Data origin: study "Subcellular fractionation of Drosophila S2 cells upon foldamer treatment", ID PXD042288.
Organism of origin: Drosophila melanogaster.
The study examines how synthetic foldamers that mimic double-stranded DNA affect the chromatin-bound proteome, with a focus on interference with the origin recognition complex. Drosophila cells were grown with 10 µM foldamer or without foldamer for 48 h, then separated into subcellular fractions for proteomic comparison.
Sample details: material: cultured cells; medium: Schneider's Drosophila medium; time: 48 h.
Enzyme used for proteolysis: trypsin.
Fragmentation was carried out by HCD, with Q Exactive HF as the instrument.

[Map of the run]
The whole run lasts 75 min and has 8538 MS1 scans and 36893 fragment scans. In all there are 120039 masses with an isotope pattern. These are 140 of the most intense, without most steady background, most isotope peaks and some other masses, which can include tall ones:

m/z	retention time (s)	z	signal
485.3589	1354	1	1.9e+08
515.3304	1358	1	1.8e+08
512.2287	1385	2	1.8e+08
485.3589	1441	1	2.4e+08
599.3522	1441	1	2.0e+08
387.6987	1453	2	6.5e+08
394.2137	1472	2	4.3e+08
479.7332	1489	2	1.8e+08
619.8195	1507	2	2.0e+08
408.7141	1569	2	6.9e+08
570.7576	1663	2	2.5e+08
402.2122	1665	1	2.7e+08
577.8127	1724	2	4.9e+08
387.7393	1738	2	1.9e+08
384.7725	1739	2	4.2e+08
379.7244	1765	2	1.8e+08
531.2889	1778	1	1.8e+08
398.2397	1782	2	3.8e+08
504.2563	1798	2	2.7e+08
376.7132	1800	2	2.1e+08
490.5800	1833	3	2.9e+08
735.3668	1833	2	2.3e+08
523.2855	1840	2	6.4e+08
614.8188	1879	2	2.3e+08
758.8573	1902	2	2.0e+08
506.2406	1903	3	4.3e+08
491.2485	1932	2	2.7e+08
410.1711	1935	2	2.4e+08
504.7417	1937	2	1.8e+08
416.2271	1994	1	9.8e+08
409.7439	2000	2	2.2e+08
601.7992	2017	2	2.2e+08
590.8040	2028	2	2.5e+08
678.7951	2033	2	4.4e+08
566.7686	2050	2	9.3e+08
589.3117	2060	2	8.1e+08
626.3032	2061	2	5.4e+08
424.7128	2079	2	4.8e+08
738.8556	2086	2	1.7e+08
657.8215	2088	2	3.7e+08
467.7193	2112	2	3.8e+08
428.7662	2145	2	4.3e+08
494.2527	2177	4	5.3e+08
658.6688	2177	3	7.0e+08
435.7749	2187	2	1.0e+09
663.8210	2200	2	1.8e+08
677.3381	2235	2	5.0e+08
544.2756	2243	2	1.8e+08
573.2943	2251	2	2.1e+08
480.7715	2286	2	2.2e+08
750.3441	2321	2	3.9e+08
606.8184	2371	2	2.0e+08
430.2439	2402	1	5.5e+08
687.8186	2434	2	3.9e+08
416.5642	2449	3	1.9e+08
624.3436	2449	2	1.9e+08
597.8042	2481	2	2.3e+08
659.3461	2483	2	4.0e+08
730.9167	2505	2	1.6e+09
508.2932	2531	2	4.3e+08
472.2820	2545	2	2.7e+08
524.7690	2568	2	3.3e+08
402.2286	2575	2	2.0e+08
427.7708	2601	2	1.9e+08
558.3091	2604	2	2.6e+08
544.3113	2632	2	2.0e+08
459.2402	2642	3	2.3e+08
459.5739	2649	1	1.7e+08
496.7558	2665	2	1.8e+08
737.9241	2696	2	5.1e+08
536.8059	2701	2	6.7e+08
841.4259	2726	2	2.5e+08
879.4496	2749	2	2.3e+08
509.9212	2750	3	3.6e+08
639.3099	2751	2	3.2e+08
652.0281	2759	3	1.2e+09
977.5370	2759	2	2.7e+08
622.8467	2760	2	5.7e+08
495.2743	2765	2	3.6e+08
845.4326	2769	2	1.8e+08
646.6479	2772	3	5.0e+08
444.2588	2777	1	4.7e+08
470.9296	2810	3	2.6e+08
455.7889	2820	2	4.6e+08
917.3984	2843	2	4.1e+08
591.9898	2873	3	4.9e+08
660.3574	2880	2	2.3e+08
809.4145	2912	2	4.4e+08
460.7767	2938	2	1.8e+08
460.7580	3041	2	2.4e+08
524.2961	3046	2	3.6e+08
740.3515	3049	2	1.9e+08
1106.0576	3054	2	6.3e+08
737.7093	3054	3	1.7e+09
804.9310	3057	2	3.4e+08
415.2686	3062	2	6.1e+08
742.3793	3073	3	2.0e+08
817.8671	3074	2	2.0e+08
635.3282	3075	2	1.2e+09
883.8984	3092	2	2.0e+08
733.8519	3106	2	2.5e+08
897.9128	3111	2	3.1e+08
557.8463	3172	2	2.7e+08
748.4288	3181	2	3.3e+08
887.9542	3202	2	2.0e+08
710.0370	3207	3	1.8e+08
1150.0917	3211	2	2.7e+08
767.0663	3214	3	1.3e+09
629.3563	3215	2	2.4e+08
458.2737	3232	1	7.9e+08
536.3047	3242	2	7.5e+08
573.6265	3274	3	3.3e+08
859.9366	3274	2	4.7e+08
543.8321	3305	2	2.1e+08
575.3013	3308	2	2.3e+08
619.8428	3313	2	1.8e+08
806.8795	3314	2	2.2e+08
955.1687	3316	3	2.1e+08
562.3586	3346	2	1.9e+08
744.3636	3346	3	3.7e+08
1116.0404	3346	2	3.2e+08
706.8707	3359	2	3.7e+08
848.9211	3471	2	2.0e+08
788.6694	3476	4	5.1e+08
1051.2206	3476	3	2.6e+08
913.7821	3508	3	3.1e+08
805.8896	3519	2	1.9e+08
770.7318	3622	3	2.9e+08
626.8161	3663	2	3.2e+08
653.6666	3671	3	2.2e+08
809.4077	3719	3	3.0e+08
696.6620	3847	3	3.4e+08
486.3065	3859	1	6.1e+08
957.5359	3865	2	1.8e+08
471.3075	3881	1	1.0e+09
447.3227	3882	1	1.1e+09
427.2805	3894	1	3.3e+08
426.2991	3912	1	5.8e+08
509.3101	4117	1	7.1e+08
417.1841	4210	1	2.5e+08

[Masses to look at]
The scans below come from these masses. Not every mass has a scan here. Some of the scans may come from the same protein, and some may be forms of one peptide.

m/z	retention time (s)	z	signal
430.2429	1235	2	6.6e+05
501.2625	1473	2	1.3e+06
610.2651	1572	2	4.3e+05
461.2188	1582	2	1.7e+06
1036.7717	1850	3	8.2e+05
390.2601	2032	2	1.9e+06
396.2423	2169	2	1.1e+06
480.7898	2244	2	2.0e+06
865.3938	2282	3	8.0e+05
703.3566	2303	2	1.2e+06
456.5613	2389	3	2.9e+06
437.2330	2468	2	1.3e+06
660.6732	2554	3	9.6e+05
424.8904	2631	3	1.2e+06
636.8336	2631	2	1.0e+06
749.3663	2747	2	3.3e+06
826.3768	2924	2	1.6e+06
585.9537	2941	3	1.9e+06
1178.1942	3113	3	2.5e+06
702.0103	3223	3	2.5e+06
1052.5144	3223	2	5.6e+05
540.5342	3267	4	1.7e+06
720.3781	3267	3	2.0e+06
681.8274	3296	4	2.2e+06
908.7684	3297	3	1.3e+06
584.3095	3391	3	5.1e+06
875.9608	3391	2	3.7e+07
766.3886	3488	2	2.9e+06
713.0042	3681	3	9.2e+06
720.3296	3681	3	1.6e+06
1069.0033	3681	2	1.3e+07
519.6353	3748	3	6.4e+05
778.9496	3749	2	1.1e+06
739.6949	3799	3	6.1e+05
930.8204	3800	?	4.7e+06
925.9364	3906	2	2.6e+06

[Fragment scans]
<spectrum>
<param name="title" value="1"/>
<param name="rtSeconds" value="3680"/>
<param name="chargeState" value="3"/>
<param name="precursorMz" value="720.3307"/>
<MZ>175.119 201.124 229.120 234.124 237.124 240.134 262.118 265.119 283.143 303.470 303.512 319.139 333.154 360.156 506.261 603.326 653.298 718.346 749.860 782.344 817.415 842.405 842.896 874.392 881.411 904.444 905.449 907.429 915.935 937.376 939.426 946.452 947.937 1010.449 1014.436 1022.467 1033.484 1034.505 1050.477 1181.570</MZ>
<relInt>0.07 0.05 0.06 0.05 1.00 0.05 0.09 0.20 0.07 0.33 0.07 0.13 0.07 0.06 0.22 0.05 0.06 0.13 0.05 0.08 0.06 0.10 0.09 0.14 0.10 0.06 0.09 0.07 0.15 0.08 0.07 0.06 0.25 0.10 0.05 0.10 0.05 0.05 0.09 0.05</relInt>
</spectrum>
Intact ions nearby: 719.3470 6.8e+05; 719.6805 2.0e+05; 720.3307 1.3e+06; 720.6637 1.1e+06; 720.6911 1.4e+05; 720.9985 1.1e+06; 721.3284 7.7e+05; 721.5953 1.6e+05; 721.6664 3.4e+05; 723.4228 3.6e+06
Match: no reliable match

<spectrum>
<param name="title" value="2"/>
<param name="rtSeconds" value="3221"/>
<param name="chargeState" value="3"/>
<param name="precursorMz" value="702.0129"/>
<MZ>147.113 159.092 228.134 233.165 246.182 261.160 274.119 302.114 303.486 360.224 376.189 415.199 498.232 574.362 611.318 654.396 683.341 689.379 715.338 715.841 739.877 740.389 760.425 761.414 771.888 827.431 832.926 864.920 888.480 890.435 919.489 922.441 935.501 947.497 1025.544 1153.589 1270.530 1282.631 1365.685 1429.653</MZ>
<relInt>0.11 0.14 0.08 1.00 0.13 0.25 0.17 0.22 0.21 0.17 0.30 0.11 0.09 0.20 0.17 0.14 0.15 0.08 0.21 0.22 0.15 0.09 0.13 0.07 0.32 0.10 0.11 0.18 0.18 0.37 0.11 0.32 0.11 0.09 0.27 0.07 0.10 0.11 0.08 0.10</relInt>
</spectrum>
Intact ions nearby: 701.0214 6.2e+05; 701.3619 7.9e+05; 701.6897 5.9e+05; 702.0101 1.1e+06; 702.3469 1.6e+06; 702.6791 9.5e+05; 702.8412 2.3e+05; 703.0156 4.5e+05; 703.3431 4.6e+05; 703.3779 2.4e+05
Match: FLDWIM[Oxidation]EQHQADTLNVK
Probability correct: 0.99
Alternative assignments: none found
Ion assignments:
* 233.165 = a2
* 890.435 = y15-CH4SO 2+
* 922.441 = y15 2+
* 771.888 = y13 2+
* 376.189 = b3
* 1025.544 = y9
* 261.160 = b2
* 302.114 = int. DW
* 715.841 = y12 2+ isotope
* 715.338 = y12 2+
* 574.362 = y5
* 888.480 = y8
* 864.920 = y14 2+
* 274.119 = int. DW-CO
* 360.224 = y3
* 683.341 = y12-CH4SO 2+
* 159.092 = immonium W
* 246.182 = y2
* 760.425 = y7
* 1282.631 = y11
* 832.926 = y14-CH4SO 2+
* 147.113 = y1
* 415.199 = int. LDW
* 1429.653 = y12
* 689.379 = y6
* 1365.685 = y12-CH4SO
* 228.134 = int. LN
* 1153.589 = y10

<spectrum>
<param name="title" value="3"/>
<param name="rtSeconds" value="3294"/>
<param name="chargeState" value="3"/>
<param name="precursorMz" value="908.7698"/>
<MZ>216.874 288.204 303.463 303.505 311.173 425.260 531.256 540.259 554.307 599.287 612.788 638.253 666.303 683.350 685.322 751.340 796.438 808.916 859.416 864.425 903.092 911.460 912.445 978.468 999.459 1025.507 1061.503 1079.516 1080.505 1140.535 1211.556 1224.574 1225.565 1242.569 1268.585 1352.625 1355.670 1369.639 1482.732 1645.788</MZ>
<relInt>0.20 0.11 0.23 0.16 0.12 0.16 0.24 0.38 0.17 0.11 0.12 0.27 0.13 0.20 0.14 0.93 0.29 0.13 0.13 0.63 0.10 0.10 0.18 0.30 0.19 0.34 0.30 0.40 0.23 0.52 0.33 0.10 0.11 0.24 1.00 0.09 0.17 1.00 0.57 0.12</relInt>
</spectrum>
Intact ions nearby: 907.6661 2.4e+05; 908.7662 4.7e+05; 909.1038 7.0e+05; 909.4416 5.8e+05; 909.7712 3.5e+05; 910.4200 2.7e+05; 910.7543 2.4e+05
Match: HGENEAIINTYLTGADNDLEEHIR
Probability correct: 0.99
Alternative assignments: none found
Ion assignments:
* 1369.639 = y12
* 1268.585 = y11
* 751.340 = b7
* 864.425 = b8
* 1482.732 = y13
* 1140.535 = y9
* 1079.516 = b10
* 540.259 = b10 2+
* 1025.507 = y8
* 1211.556 = y10
* 1061.503 = b10-H2O
* 978.468 = b9
* 796.438 = y6
* 638.253 = b6
* 531.256 = b10-H2O 2+
* 1242.569 = b11
* 683.350 = y5
* 1355.670 = b12
* 554.307 = y4
* 425.260 = y3
* 685.322 = y12 2+
* 612.788 = b11-H2O 2+
* 1645.788 = y14
* 1225.565 = b11-NH3
* 288.204 = y2
* 911.460 = y7
* 903.092 = precursor-NH3 3+
* 1224.574 = b11-H2O
* 1352.625 = y12-NH3

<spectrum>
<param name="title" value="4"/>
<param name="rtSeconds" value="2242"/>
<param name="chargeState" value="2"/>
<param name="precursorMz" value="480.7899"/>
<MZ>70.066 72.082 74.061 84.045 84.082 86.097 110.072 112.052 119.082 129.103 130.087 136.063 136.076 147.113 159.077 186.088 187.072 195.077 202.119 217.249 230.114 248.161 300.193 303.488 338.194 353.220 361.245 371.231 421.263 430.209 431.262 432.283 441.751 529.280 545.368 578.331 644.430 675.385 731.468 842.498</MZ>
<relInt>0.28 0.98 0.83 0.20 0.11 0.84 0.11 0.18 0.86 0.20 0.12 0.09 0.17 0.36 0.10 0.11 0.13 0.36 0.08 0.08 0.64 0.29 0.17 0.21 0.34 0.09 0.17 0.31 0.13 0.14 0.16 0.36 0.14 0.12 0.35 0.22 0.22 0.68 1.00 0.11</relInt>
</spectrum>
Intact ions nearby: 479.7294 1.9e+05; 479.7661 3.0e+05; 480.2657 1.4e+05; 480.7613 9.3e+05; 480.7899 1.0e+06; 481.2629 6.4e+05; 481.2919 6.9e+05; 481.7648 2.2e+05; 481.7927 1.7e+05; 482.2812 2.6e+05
Match: TQSVLALTK
Probability correct: 0.99
Alternative assignments: none found
Ion assignments:
* 731.468 = y7
* 72.082 = immonium V
* 86.097 = immonium L/I
* 74.061 = a1
* 230.114 = b2
* 147.113 = y1
* 432.283 = y4
* 545.368 = y5
* 371.231 = int. SVLA
* 248.161 = y2
* 644.430 = y6
* 129.103 = y1-H2O
* 84.045 = immonium Q-NH3
* 300.193 = int. SVL
* 361.245 = y3
* 421.263 = y8-H2O 2+
* 130.087 = y1-NH3
* 842.498 = y8-NH3
* 84.082 = immonium K-NH3
* 202.119 = a2

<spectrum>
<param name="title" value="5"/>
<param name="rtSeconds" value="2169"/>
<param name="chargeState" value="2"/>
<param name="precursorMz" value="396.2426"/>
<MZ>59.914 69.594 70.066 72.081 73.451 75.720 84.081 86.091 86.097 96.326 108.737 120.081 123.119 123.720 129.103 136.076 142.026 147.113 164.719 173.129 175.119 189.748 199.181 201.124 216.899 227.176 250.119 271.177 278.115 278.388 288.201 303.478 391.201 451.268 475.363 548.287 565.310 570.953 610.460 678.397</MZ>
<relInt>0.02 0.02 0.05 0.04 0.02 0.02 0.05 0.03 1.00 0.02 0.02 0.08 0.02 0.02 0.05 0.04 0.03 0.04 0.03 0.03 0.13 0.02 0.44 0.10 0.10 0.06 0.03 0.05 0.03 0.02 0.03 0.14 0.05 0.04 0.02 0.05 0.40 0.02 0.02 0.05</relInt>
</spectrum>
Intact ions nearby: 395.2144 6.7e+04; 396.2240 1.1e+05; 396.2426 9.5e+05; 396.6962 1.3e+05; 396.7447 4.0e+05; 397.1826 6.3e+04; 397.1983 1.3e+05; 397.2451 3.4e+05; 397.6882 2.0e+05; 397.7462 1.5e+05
Match: none found

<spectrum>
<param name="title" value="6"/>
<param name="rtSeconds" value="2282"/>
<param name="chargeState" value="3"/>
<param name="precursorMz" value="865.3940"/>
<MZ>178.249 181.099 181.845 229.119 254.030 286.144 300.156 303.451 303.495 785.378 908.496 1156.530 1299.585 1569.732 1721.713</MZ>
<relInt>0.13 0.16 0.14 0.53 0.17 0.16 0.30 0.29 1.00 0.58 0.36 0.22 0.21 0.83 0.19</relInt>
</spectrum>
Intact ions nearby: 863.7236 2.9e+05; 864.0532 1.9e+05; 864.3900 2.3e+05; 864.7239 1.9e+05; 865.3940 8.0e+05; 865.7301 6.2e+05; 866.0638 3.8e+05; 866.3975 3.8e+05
Match: LDAYDTSTSAPTTNC[+58.0055]SPVNHVQSK
Probability correct: 0.60
Alternative assignments: none of these (0.40)
Ion assignments:
* 1569.732 = y14
* 785.378 = y14 2+
* 229.119 = b2
* 908.496 = y8
* 300.156 = b3

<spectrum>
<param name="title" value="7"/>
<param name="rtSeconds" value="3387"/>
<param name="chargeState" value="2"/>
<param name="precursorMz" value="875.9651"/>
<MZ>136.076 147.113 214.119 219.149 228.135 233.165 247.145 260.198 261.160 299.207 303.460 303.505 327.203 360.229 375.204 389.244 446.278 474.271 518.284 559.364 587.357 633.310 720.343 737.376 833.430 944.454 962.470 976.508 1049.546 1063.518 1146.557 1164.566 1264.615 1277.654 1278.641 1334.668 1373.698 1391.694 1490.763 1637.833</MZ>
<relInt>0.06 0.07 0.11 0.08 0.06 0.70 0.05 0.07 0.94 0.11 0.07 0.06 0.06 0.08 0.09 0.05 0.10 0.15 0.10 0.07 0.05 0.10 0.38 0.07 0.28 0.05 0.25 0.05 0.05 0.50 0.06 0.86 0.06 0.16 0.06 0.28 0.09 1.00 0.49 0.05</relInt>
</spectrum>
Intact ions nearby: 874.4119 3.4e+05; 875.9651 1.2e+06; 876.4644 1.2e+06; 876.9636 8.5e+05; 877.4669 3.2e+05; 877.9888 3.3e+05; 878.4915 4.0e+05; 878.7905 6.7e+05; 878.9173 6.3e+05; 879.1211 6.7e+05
Match: IFVGGLTTEISDEEIK
Probability correct: 0.90
Alternative assignments: none found
Ion assignments:
* 1391.694 = y13
* 261.160 = b2
* 1164.566 = y10
* 233.165 = a2
* 1063.518 = y9
* 1490.763 = y14
* 720.343 = y6
* 833.430 = y7
* 1334.668 = y12
* 962.470 = y8
* 1277.654 = y11
* 474.271 = b5
* 214.119 = int. VGG
* 518.284 = y4
* 633.310 = y5
* 446.278 = a5
* 219.149 = int. FV-CO
* 360.229 = b3
* 147.113 = y1
* 260.198 = y2
* 737.376 = y14-NH3 2+
* 559.364 = a6
* 327.203 = int. VGGL
* 228.135 = int. GGL
* 1146.557 = y10-H2O
* 944.454 = y8-H2O
* 247.145 = int. FV
* 1637.833 = y15
* 587.357 = b6
* 389.244 = y3

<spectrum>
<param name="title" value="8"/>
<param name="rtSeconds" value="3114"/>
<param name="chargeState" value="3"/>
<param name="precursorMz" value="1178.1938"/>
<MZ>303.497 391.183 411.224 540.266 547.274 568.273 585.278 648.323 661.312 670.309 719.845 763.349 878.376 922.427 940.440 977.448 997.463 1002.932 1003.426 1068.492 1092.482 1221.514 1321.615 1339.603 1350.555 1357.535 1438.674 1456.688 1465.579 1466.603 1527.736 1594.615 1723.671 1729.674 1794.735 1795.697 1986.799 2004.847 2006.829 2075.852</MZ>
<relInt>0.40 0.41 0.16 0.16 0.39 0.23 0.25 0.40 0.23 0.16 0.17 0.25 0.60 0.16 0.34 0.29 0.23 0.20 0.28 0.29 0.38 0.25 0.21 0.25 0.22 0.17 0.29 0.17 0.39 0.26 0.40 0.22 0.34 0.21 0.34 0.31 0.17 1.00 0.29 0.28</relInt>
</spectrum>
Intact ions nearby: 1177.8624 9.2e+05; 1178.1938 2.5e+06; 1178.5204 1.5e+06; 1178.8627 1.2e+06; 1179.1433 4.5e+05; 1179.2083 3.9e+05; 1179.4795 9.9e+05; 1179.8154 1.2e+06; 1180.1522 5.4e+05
Match: APEAAGAADSVGATTSVAPIAEEDEEDVDDTGVDEK isolated at M+1
Probability correct: 0.99
Alternative assignments: none found
Ion assignments:
* 2004.847 = y18
* 878.376 = y8
* 391.183 = y3
* 648.323 = y6
* 1527.736 = b18
* 1465.579 = y13
* 547.274 = y5
* 1092.482 = y10
* 940.440 = b11
* 1723.671 = y15
* 977.448 = y9
* 1068.492 = b13
* 1438.674 = b17-H2O
* 1003.426 = y18 2+ isotope
* 1339.603 = b16-H2O
* 763.349 = y7
* 1221.514 = y11
* 568.273 = b7
* 997.463 = b12
* 1594.615 = y14
* 1350.555 = y12
* 1002.932 = y18 2+
* 1456.688 = b17
* 922.427 = b11-H2O
* 540.266 = int. PIAEE
* 411.224 = int. PIAE

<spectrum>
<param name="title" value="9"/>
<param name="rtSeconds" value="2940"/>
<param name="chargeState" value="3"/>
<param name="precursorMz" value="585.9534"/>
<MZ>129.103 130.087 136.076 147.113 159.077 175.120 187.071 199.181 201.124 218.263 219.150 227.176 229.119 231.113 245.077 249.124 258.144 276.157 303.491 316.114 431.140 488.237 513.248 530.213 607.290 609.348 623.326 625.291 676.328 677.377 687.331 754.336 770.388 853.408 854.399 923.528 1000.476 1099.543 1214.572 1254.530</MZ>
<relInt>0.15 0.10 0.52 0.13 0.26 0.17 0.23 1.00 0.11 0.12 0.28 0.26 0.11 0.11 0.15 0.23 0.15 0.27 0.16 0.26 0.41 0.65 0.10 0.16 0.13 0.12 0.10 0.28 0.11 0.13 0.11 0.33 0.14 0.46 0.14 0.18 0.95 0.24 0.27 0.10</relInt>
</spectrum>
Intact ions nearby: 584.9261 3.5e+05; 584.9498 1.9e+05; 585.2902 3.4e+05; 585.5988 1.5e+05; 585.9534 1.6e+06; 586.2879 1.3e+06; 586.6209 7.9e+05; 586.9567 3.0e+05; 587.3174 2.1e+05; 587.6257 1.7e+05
Match: LLDAEDVFVEHPDEK
Probability correct: 0.99
Alternative assignments: none found
Ion assignments:
* 199.181 = a2
* 1000.476 = y8
* 488.237 = y4
* 853.408 = y7
* 431.140 = int. DAED
* 754.336 = y6
* 625.291 = y5
* 1214.572 = y10
* 276.157 = y2
* 227.176 = b2
* 316.114 = int. DAE
* 159.077 = int. DA-CO
* 1099.543 = y9
* 187.071 = int. DA
* 258.144 = y2-H2O
* 129.103 = y1-H2O
* 245.077 = int. ED
* 147.113 = y1
* 607.290 = y5-H2O
* 229.119 = int. LD
* 201.124 = int. LD-CO
* 513.248 = int. FVEH
* 130.087 = y1-NH3

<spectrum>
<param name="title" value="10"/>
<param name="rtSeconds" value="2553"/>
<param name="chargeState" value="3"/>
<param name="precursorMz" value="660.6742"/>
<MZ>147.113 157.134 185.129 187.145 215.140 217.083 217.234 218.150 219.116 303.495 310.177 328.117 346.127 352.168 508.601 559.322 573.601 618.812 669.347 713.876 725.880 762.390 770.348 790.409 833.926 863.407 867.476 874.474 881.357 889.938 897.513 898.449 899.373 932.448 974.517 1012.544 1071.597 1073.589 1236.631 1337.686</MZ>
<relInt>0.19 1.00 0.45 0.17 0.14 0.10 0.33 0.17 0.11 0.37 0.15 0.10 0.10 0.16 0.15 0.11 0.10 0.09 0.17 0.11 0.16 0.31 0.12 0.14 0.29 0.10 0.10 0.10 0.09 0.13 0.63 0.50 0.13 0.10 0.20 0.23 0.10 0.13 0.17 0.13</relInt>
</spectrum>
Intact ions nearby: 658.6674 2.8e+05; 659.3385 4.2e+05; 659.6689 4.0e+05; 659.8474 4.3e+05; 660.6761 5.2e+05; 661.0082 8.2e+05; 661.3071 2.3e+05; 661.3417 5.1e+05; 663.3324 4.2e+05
Match: ALESEITSHDPQLQNVAK
Probability correct: 0.99
Alternative assignments: none found
Ion assignments:
* 157.134 = a2
* 897.513 = y8
* 898.449 = y16 2+
* 185.129 = b2
* 833.926 = y15 2+
* 1012.544 = y9
* 147.113 = y1
* 218.150 = y2
* 669.347 = y12 2+
* 187.145 = int. IT-CO
* 1236.631 = y11
* 725.880 = y13 2+
* 215.140 = int. IT
* 790.409 = y14 2+
* 889.938 = y16-NH3 2+
* 1337.686 = y12
* 559.322 = y5
* 217.083 = int. ES
* 346.127 = int. ESE
* 328.117 = int. ESE-H2O
* 618.812 = y11 2+

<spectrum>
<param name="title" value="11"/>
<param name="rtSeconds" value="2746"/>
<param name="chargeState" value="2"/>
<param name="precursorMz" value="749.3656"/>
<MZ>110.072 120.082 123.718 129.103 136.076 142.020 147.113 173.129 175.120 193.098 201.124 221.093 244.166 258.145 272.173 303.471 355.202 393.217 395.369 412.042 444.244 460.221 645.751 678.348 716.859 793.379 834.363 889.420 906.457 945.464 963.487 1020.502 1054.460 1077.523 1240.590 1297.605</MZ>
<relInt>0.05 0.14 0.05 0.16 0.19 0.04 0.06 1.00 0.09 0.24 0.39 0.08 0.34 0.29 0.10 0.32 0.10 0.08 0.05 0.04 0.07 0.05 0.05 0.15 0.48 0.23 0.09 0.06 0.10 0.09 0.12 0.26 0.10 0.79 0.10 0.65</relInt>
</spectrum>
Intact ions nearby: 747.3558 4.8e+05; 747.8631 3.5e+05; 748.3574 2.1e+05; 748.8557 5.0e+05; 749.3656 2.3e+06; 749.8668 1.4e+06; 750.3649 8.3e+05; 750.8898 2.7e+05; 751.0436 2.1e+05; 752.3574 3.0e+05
Match: TVGYGGGIDSFAEPK
Probability correct: 0.99
Alternative assignments: none found
Ion assignments:
* 173.129 = a2
* 1077.523 = y11
* 1297.605 = y13
* 201.124 = b2
* 244.166 = y2
* 258.145 = b3
* 1020.502 = y10
* 193.098 = int. GY-CO
* 793.379 = y7
* 136.076 = immonium Y
* 129.103 = y1-H2O
* 678.348 = y6
* 120.082 = immonium F
* 963.487 = y9
* 355.202 = y3-H2O
* 906.457 = y8
* 1240.590 = y12
* 945.464 = y9-H2O
* 221.093 = int. GY
* 444.244 = y4
* 147.113 = y1
* 460.221 = b5-H2O

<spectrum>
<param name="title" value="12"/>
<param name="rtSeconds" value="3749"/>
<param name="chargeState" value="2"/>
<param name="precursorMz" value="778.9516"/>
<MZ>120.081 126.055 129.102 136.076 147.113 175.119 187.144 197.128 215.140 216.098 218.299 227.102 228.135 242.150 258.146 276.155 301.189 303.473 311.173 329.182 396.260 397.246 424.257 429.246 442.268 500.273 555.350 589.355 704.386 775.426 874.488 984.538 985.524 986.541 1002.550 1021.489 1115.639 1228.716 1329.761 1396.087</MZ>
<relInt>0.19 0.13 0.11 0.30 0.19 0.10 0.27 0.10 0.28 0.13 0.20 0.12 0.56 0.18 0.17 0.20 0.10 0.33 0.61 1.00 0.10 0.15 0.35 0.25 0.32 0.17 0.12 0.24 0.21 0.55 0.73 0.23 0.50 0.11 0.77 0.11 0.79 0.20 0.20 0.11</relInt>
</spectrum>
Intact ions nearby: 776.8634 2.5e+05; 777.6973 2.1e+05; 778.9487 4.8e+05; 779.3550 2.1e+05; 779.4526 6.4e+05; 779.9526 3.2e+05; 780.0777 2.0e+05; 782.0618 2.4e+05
Match: INTLLQVADTLVEK
Probability correct: 0.99
Alternative assignments: none found
Ion assignments:
* 329.182 = b3
* 1115.639 = y10
* 1002.550 = y9
* 874.488 = y8
* 311.173 = b3-H2O
* 228.135 = b2
* 775.426 = y7
* 985.524 = y9-NH3
* 424.257 = b4-H2O
* 442.268 = b4
* 215.140 = int. TL
* 187.144 = int. TL-CO
* 589.355 = y5
* 984.538 = y9-H2O
* 704.386 = y6
* 276.155 = y2
* 1329.761 = y12
* 1228.716 = y11
* 147.113 = y1
* 242.150 = int. LQ
* 258.146 = y2-H2O
* 216.098 = int. NT
* 555.350 = b5
* 129.102 = y1-H2O
* 197.128 = int. TL-H2O
* 301.189 = a3

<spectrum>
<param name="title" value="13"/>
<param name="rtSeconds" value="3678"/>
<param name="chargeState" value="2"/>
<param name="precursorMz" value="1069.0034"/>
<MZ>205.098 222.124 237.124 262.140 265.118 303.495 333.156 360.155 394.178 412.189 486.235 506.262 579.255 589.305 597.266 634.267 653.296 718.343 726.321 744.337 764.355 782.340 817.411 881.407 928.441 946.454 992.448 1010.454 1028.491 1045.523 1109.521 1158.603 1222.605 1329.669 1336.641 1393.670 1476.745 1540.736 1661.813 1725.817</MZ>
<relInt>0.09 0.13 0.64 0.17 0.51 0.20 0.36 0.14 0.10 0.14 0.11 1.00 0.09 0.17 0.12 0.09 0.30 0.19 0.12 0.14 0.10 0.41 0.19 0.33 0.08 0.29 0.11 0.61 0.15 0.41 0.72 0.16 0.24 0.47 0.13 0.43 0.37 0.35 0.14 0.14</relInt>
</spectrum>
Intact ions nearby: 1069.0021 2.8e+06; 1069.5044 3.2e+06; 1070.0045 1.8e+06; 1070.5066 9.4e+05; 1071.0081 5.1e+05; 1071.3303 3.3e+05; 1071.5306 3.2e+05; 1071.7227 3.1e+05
Match: TYFGQFGNIVEVEM[Oxidation]PFDK
Probability correct: 0.99
Alternative assignments: none found
Ion assignments:
* 506.262 = y4
* 1109.521 = y9
* 237.124 = a2
* 1010.454 = y8
* 265.118 = b2
* 1329.669 = y12-CH4SO
* 1393.670 = y12
* 1045.523 = y9-CH4SO
* 782.340 = y6
* 1476.745 = y13-CH4SO
* 333.156 = int. FGQ
* 1540.736 = y13
* 881.407 = y7
* 653.296 = y5
* 946.454 = y8-CH4SO
* 1222.605 = y10
* 718.343 = y6-CH4SO
* 817.411 = y7-CH4SO
* 262.140 = y2
* 1158.603 = y10-CH4SO
* 1028.491 = b9
* 360.155 = int. PFD
* 1661.813 = y15-CH4SO
* 744.337 = b6
* 1725.817 = y15
* 412.189 = b3
* 1336.641 = y11
* 726.321 = b6-H2O
* 597.266 = b5
* 992.448 = y8-H2O
* 394.178 = b3-H2O
* 579.255 = b5-H2O
* 205.098 = int. FG
* 928.441 = y16-NH3 2+

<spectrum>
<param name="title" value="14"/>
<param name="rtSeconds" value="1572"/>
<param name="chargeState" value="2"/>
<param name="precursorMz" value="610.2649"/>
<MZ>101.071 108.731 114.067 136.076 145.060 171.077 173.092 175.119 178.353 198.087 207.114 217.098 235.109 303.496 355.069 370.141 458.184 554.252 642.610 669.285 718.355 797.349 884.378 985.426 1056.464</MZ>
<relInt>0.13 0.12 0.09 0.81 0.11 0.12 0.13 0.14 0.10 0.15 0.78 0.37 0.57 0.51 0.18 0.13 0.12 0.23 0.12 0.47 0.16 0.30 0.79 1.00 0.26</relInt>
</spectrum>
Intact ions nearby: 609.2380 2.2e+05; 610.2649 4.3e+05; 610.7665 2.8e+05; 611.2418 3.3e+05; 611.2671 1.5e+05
Match: YATSQDESYR
Probability correct: 0.99
Alternative assignments: none found
Ion assignments:
* 985.426 = y8
* 136.076 = immonium Y
* 884.378 = y7
* 207.114 = a2
* 235.109 = b2
* 669.285 = y5
* 217.098 = b2-H2O
* 797.349 = y6
* 1056.464 = y9
* 175.119 = y1
* 101.071 = immonium Q
* 173.092 = int. AT

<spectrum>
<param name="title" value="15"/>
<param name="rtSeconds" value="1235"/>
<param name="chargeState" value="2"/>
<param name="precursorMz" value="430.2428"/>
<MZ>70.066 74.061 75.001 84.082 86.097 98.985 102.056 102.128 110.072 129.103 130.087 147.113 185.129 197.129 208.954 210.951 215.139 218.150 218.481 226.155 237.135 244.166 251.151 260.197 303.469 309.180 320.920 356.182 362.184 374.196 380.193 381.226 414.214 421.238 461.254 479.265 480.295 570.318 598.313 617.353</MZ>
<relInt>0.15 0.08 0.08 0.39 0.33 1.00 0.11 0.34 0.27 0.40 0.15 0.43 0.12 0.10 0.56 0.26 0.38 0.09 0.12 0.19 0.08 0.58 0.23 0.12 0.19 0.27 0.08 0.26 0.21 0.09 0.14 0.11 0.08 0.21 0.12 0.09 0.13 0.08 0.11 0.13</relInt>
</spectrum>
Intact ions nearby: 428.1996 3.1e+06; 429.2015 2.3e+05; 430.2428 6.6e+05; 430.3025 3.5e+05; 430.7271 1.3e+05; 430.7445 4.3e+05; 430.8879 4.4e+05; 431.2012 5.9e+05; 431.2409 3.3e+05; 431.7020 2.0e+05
Match: EIHVHPK
Probability correct: 0.99
Alternative assignments: none found
Ion assignments:
* 244.166 = y2
* 147.113 = y1
* 129.103 = y1-H2O
* 84.082 = immonium K-NH3
* 215.139 = a2
* 86.097 = immonium L/I
* 110.072 = immonium H
* 309.180 = y5 2+
* 251.151 = int. IH
* 362.184 = b3-H2O
* 421.238 = precursor-H2O 2+
* 226.155 = y2-H2O
* 70.066 = immonium P
* 130.087 = y1-NH3
* 380.193 = b3
* 480.295 = y4
* 617.353 = y5
* 461.254 = b4-H2O
* 102.056 = a1
* 598.313 = b5-H2O
* 381.226 = y3
* 374.196 = int. HVH
* 479.265 = b4
* 237.135 = int. HV

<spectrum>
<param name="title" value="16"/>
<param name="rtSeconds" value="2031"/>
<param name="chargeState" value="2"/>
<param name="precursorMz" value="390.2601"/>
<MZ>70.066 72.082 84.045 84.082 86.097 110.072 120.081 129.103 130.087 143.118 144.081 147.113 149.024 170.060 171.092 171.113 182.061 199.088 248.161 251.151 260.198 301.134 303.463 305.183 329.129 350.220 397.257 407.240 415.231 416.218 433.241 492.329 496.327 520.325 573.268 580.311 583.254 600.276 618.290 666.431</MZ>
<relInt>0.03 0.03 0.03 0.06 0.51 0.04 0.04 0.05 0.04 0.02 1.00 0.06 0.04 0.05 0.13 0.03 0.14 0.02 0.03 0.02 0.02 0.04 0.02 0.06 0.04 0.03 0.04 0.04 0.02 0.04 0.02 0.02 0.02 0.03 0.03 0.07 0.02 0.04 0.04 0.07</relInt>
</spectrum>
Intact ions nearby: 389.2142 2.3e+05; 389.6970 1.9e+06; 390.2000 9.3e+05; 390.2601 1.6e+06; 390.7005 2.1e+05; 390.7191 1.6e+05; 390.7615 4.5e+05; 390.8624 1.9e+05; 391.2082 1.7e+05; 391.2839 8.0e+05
Match: IGLVHLK
Probability correct: 0.95
Alternative assignments: none found
Ion assignments:
* 86.097 = immonium L/I
* 666.431 = y6
* 147.113 = y1
* 84.082 = immonium K-NH3
* 129.103 = y1-H2O
* 110.072 = immonium H
* 397.257 = y3
* 130.087 = y1-NH3
* 407.240 = int. GLVH
* 520.325 = b5
* 350.220 = int. LVH
* 72.082 = immonium V
* 171.113 = b2
* 143.118 = a2
* 496.327 = y4
* 260.198 = y2
* 492.329 = a5

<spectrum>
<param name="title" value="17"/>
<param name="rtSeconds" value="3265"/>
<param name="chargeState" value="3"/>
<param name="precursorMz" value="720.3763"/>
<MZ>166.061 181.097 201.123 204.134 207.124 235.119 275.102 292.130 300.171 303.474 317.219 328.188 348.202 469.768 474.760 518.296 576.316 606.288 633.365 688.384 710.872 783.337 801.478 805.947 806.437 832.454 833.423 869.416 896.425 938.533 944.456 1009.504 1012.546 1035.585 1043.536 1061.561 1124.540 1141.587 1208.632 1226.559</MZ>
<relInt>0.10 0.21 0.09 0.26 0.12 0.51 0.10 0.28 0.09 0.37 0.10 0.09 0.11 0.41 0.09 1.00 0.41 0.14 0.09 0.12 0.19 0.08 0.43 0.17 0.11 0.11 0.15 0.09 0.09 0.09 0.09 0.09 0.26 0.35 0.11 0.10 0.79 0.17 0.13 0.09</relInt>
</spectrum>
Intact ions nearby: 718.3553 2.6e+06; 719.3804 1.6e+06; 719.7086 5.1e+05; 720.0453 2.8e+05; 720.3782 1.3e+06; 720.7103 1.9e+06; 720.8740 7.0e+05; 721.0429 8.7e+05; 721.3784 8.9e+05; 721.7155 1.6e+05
Match: YQEQPHLLDPHLEELLGK
Probability correct: 0.99
Alternative assignments: none found
Ion assignments:
* 518.296 = y9 2+
* 1124.540 = b9
* 235.119 = int. PH
* 801.478 = y7
* 576.316 = int. PHLLD
* 469.768 = y8 2+
* 1035.585 = y9
* 292.130 = b2
* 204.134 = y2
* 805.947 = y14 2+
* 606.288 = int. PHLEE
* 688.384 = y6
* 207.124 = int. PH-CO
* 348.202 = int. PHL
* 275.102 = b2-NH3
* 317.219 = y3
* 1009.504 = b8
* 938.533 = y8
* 896.425 = b7
* 783.337 = b6

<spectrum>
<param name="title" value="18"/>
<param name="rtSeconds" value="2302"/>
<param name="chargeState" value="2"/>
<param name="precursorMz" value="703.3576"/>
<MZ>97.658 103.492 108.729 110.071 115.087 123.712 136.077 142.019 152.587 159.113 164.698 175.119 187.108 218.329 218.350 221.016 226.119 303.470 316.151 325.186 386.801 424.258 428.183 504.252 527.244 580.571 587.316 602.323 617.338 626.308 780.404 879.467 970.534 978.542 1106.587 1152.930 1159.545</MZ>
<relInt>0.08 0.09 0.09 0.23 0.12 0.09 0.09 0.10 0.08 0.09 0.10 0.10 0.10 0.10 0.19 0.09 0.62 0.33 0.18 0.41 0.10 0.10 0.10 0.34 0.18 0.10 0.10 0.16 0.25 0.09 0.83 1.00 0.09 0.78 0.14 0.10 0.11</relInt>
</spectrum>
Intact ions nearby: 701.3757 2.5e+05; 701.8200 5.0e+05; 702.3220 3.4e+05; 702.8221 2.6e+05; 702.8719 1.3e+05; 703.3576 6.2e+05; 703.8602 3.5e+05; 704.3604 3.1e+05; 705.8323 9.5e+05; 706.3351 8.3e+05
Match: SDPQVVYLSNQR
Probability correct: 0.99
Alternative assignments: none found
Ion assignments:
* 879.467 = y7
* 780.404 = y6
* 978.542 = y8
* 226.119 = int. PQ
* 325.186 = int. PQV
* 504.252 = y4
* 617.338 = y5
* 527.244 = b5
* 602.323 = y10 2+
* 1106.587 = y9
* 175.119 = y1
* 424.258 = int. PQVV
* 587.316 = int. PQVVY
* 428.183 = b4
* 136.077 = immonium Y
* 626.308 = b6

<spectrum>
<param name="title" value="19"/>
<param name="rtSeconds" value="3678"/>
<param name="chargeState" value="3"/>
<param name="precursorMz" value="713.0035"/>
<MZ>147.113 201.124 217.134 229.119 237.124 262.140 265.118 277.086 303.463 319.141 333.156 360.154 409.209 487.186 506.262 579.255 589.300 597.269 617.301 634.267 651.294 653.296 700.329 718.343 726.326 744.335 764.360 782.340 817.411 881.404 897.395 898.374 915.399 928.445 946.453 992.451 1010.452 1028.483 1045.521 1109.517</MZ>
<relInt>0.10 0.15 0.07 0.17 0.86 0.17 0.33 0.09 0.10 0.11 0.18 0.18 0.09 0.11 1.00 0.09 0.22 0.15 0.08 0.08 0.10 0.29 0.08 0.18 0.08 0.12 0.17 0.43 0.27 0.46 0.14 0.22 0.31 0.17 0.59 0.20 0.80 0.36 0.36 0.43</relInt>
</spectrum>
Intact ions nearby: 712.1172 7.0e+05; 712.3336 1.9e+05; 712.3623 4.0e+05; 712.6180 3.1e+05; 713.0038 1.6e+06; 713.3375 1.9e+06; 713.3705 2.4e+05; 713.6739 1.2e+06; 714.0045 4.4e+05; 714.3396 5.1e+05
The same neutral mass as scan 13, in a different charge state and at about the same time. Shared peaks include scan 13's b9, y2, y4, y5, y6, y7, y8 and y9.
Match: TYFGQFGNIVEVEM[Oxidation]PFDK
Probability correct: 0.99
Alternative assignments: none found
Ion assignments:
* 506.262 = y4
* 237.124 = a2
* 1010.452 = y8
* 946.453 = y8-CH4SO
* 881.404 = y7
* 1109.517 = y9
* 782.340 = y6
* 1045.521 = y9-CH4SO
* 1028.483 = b9
* 265.118 = b2
* 915.399 = b8
* 653.296 = y5
* 817.411 = y7-CH4SO
* 589.300 = y5-CH4SO
* 898.374 = b8-NH3
* 718.343 = y6-CH4SO
* 360.154 = int. PFD
* 333.156 = int. FGQ
* 229.119 = int. VE
* 262.140 = y2
* 597.269 = b5
* 201.124 = int. VE-CO
* 897.395 = b8-H2O
* 744.335 = b6
* 319.141 = int. FGN
* 147.113 = y1
* 579.255 = b5-H2O
* 277.086 = int. EM[Oxidation]
* 409.209 = y3
* 726.326 = b6-H2O

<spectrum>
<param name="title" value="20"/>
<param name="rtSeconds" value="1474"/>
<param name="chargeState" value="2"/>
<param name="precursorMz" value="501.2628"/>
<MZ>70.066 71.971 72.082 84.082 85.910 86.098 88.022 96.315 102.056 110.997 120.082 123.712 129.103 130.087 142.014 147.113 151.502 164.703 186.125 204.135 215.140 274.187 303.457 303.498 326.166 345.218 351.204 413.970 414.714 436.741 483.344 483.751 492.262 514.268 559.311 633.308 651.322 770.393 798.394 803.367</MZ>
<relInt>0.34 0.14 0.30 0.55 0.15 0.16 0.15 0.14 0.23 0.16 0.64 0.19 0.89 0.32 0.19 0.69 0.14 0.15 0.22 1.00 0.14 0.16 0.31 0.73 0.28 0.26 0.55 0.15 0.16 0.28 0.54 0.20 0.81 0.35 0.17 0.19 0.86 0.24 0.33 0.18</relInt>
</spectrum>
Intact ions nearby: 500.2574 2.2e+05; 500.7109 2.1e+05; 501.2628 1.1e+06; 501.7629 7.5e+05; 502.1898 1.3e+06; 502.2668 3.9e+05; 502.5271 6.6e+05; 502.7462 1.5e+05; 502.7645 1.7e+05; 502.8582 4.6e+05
Match: ELRDHFGK
Probability correct: 0.99
Alternative assignments: none found
Ion assignments:
* 204.135 = y2
* 129.103 = y1-H2O
* 651.322 = b5
* 492.262 = precursor-H2O 2+
* 147.113 = y1
* 120.082 = immonium F
* 84.082 = immonium K-NH3
* 351.204 = y3
* 514.268 = b4
* 798.394 = b6
* 130.087 = y1-NH3
* 326.166 = b5 2+
* 436.741 = y7 2+
* 770.393 = a6
* 102.056 = a1
* 186.125 = y2-H2O
* 633.308 = b5-H2O
* 86.098 = immonium L/I
* 215.140 = a2

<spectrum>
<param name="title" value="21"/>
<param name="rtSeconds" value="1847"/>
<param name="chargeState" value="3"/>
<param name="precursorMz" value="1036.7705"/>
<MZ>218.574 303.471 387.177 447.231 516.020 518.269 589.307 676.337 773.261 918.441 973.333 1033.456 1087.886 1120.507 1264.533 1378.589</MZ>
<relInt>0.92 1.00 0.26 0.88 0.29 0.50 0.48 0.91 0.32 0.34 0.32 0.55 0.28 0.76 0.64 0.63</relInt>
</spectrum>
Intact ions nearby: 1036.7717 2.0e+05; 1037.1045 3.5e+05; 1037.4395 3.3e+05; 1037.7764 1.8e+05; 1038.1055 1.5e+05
Match: DVTADGPGSENGDAGAAGSTNGSSDNQSAASGQR
Probability correct: 0.90
Alternative assignments: none found
Ion assignments:
* 676.337 = y7
* 447.231 = y4
* 1120.507 = y11
* 1378.589 = y14
* 1033.456 = y10
* 518.269 = y5
* 589.307 = y6
* 918.441 = y9

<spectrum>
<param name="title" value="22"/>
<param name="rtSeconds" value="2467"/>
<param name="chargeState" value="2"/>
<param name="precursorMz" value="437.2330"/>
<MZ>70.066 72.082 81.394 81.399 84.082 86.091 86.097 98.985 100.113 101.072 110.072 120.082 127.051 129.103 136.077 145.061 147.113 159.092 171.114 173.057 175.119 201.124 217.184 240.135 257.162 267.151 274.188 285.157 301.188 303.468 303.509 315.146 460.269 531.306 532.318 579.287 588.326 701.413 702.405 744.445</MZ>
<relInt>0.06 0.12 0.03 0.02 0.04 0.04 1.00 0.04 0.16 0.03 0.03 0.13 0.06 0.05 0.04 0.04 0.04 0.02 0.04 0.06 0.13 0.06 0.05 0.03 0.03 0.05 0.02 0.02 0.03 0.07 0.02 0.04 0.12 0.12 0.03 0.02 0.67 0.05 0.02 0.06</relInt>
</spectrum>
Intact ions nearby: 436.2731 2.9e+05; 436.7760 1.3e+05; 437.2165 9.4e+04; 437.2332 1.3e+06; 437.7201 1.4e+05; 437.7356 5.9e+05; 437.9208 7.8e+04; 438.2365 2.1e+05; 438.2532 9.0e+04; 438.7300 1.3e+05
Match: GDIGAWVR
Probability correct: 0.99
Alternative assignments: none found
Ion assignments:
* 86.097 = immonium L/I
* 588.326 = y5
* 175.119 = y1
* 72.082 = immonium V
* 460.269 = y3
* 531.306 = y4
* 173.057 = b2
* 701.413 = y6
* 145.061 = a2
* 171.114 = int. IG
* 315.146 = int. GAW
* 257.162 = y2-NH3
* 159.092 = immonium W
* 274.188 = y2

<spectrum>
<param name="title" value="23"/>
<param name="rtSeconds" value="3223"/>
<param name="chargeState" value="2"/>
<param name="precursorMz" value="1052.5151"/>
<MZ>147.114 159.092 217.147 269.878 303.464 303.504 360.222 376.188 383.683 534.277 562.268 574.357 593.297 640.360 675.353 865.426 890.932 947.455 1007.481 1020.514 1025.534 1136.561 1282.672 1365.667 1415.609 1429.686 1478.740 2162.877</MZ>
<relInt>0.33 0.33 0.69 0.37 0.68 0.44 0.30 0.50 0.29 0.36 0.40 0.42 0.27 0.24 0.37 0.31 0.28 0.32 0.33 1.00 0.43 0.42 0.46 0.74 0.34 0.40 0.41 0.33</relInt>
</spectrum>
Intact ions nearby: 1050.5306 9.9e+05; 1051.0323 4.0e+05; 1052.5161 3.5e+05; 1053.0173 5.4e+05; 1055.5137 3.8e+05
Same neutral mass as scan 2, at another charge and at about the same time. Recurring here: that scan's b3, y1, y3, y5 and y9.
Match: FLDWIM[Oxidation]EQHQADTLNVK
Probability correct: 0.90
Alternative assignments: none found
Ion assignments:
* 1020.514 = precursor-CH4SO 2+
* 376.188 = b3
* 1025.534 = y9
* 1136.561 = y10-NH3
* 574.357 = y5
* 562.268 = b4
* 1429.686 = y12
* 675.353 = b5
* 534.277 = a4
* 159.092 = immonium W
* 147.114 = y1
* 360.222 = y3

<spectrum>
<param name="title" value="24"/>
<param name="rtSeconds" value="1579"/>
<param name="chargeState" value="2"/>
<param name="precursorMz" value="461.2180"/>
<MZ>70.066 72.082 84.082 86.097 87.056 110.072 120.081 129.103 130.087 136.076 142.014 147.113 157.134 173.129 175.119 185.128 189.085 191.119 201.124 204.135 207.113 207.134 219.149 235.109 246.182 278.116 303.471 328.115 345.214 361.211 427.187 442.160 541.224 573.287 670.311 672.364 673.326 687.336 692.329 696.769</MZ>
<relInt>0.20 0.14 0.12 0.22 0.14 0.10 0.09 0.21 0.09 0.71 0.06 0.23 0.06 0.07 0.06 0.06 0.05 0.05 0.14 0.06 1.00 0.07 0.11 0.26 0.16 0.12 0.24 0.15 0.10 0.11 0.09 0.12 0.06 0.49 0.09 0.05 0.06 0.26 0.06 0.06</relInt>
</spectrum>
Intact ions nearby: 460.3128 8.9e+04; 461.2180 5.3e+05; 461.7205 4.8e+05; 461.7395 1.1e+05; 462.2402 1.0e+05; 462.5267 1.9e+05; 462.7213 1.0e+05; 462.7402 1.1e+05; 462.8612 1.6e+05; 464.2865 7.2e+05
Match: AYNPDDVK
Probability correct: 0.99
Alternative assignments: none found
Ion assignments:
* 207.113 = a2
* 136.076 = immonium Y
* 573.287 = y5
* 235.109 = b2
* 687.336 = y6
* 147.113 = y1
* 129.103 = y1-H2O
* 70.066 = immonium P
* 246.182 = y2
* 328.115 = int. PDD
* 87.056 = immonium N
* 72.082 = immonium V
* 84.082 = immonium K-NH3
* 278.116 = int. YN
* 442.160 = int. NPDD
* 361.211 = y3
* 130.087 = y1-NH3
* 427.187 = int. PDDV
* 670.311 = y6-NH3

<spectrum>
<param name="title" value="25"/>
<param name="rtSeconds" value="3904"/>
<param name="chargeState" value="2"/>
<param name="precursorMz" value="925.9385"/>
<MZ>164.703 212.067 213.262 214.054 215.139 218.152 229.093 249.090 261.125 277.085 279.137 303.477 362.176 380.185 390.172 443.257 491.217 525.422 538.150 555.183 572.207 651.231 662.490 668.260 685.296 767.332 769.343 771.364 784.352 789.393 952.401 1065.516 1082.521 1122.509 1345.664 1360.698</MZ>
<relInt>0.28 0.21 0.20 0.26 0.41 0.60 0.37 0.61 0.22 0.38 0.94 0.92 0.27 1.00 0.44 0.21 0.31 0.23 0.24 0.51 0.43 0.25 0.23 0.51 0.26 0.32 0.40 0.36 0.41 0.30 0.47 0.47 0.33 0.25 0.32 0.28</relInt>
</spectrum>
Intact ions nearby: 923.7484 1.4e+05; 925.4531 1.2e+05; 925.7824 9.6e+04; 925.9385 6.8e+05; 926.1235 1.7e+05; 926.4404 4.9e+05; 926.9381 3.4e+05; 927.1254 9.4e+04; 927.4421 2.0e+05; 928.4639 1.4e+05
Match: NNNNDIVNAIM[Oxidation]ELTM[Oxidation]L
Probability correct: 0.90
Alternative assignments: none found
Ion assignments:
* 380.185 = y3
* 279.137 = y2
* 249.090 = int. TM[Oxidation]
* 555.183 = b5-NH3
* 668.260 = b6-NH3
* 952.401 = b9-NH3
* 390.172 = int. IM[Oxidation]E
* 572.207 = b5
* 784.352 = b7
* 215.139 = y2-CH4SO
* 769.343 = y6
* 277.085 = int. M[Oxidation]E
* 229.093 = b2
* 1082.521 = b10
* 767.332 = b7-NH3
* 491.217 = int. M[Oxidation]ELT
* 362.176 = y3-H2O
* 685.296 = b6
* 261.125 = y2-H2O
* 212.067 = b2-NH3

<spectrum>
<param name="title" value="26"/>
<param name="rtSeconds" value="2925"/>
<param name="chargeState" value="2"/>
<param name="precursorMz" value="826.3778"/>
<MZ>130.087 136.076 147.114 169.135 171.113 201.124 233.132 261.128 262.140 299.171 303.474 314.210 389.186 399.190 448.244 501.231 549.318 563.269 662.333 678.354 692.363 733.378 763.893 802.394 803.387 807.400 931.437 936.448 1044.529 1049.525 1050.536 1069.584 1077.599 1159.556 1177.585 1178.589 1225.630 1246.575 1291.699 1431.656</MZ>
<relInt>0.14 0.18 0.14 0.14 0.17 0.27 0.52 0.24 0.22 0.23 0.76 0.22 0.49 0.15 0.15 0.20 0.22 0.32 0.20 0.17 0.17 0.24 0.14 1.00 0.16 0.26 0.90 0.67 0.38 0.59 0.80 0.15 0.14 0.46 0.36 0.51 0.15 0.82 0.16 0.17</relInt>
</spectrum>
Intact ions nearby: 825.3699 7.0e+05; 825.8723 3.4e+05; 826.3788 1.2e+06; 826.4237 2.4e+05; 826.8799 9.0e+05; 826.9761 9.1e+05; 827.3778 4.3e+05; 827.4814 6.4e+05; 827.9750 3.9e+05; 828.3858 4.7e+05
Match: not identified

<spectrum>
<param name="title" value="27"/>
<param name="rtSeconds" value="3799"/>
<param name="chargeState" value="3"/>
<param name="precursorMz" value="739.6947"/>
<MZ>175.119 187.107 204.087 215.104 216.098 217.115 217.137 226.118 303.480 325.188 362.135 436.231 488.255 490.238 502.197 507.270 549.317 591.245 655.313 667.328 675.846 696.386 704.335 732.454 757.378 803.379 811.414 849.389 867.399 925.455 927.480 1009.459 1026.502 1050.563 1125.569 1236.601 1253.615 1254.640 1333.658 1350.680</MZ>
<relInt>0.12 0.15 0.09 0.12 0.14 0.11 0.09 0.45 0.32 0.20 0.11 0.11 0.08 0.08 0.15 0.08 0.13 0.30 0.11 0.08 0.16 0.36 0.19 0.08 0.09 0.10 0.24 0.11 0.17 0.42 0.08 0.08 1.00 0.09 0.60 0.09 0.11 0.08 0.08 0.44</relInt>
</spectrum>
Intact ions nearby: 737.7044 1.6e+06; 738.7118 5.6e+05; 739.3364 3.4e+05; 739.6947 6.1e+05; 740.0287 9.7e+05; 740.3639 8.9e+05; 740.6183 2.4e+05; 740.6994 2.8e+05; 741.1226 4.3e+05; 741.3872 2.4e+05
Match: DVM[Oxidation]SAALYPQVTNDFLNFR
Probability correct: 0.99
Alternative assignments: none found
Ion assignments:
* 1026.502 = y8
* 1125.569 = y9
* 226.118 = int. PQ
* 1350.680 = y11
* 925.455 = y7
* 696.386 = y5
* 591.245 = b6
* 811.414 = y6
* 325.188 = int. PQV
* 704.335 = b7
* 867.399 = b8
* 675.846 = y11 2+
* 502.197 = b5-H2O
* 187.107 = a2
* 216.098 = int. TN
* 549.317 = y4
* 175.119 = y1
* 215.104 = b2
* 436.231 = y3
* 849.389 = b8-H2O
* 362.135 = b3
* 1253.615 = y10
* 1236.601 = y10-NH3
* 757.378 = y12 2+
* 1333.658 = y11-NH3
* 667.328 = y11-NH3 2+
* 488.255 = int. YPQV

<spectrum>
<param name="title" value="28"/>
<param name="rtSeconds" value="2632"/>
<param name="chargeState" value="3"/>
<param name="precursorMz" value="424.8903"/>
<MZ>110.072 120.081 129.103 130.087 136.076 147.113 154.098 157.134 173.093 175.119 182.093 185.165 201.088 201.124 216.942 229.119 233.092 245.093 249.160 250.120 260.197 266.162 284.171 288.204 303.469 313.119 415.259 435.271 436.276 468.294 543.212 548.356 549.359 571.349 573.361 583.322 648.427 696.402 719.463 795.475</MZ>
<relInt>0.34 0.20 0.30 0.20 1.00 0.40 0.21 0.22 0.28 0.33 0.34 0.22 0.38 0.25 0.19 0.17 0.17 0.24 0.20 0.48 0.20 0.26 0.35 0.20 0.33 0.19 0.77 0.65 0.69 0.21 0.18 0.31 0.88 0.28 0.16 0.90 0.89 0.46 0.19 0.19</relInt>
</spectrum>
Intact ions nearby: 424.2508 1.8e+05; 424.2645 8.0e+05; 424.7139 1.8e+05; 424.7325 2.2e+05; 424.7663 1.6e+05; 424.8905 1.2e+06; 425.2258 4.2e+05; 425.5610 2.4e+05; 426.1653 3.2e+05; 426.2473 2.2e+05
Match: NYAEVIDALHK
Probability correct: 0.99
Alternative assignments: none found
Ion assignments:
* 136.076 = immonium Y
* 583.322 = y5
* 250.120 = a2
* 696.402 = y6
* 147.113 = y1
* 284.171 = y2
* 110.072 = immonium H
* 129.103 = y1-H2O
* 266.162 = y2-H2O
* 468.294 = y4
* 130.087 = y1-NH3
* 795.475 = y7

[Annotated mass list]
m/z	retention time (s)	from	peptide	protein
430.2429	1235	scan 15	EIHVHPK	Pcb
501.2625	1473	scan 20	ELRDHFGK	sqd
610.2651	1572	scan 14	YATSQDESYR	beta-Spec
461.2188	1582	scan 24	AYNPDDVK	Tbcd
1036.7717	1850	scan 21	DVTADGPGSENGDAGAAGSTNGSSDNQSAASGQR	sqd
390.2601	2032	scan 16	IGLVHLK	Tbcd
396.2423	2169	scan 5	no label	-
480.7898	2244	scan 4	TQSVLALTK	Tbcd
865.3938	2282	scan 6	LDAYDTSTSAPTTNC[+58.0055]SPVNHVQSK (uncertain)	Tbcd, if the peptide is right
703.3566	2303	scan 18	SDPQVVYLSNQR	Tbcd
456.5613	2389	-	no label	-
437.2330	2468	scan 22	GDIGAWVR	Tbcd
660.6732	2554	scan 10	ALESEITSHDPQLQNVAK	beta-Spec
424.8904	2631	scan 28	NYAEVIDALHK	beta-Spec
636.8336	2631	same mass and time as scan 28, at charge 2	NYAEVIDALHK	beta-Spec
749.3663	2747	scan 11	TVGYGGGIDSFAEPK	Tbcd
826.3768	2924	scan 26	no label	-
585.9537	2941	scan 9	LLDAEDVFVEHPDEK	beta-Spec
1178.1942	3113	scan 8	APEAAGAADSVGATTSVAPIAEEDEEDVDDTGVDEK isolated at M+1	Nacalpha
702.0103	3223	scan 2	FLDWIM[Oxidation]EQHQADTLNVK	Tbcd
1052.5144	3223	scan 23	FLDWIM[Oxidation]EQHQADTLNVK	Tbcd
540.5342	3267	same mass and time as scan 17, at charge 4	YQEQPHLLDPHLEELLGK	Tbcd
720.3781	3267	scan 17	YQEQPHLLDPHLEELLGK	Tbcd
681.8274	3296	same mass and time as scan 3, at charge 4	HGENEAIINTYLTGADNDLEEHIR	Tbcd
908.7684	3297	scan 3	HGENEAIINTYLTGADNDLEEHIR	Tbcd
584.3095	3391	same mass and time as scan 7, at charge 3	IFVGGLTTEISDEEIK	sqd
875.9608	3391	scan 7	IFVGGLTTEISDEEIK	sqd
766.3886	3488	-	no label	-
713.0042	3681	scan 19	TYFGQFGNIVEVEM[Oxidation]PFDK	sqd
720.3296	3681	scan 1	no label	-
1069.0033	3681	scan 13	TYFGQFGNIVEVEM[Oxidation]PFDK	sqd
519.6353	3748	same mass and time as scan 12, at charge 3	INTLLQVADTLVEK	beta-Spec
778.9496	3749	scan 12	INTLLQVADTLVEK	beta-Spec
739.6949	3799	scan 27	DVM[Oxidation]SAALYPQVTNDFLNFR	Pcb
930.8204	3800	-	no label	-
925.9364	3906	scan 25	NNNNDIVNAIM[Oxidation]ELTM[Oxidation]L	Nacalpha

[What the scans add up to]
- Scans 2, 3, 4, 11, 16, 17, 18, 22, 23 and 24: 9 peptides of Tubulin-specific chaperone D (Tbcd, Q9VQ78). These scans cover residues 56-73, 228-244, 298-304, 471-478, 633-644, 732-755, 813-821, 825-839 and 861-868 of its 1189 residues. Scan 6 may belong here too.
- Scans 7, 13, 19, 20 and 21: 4 peptides of RNA-binding protein squid (sqd, Q08473). These scans cover residues 19-52, 71-78 and 138-171 of its 344 residues.
- Scans 8 and 25: 2 peptides of Nascent polypeptide-associated complex subunit alpha (Nacalpha, Q94518). These scans cover residues 145-180 and 202-217 of its 217 residues.
- Scans 9, 10, 12, 14 and 28: 5 peptides of Spectrin beta chain (beta-Spec, Q00963). These scans cover residues 246-260, 679-696, 792-802, 1225-1238 and 1295-1304 of its 2291 residues.
- Scans 15 and 27: 2 peptides of Pyruvate carboxylase (Pcb, Q0E9E2). These scans cover residues 1024-1042 and 1116-1122 of its 1197 residues.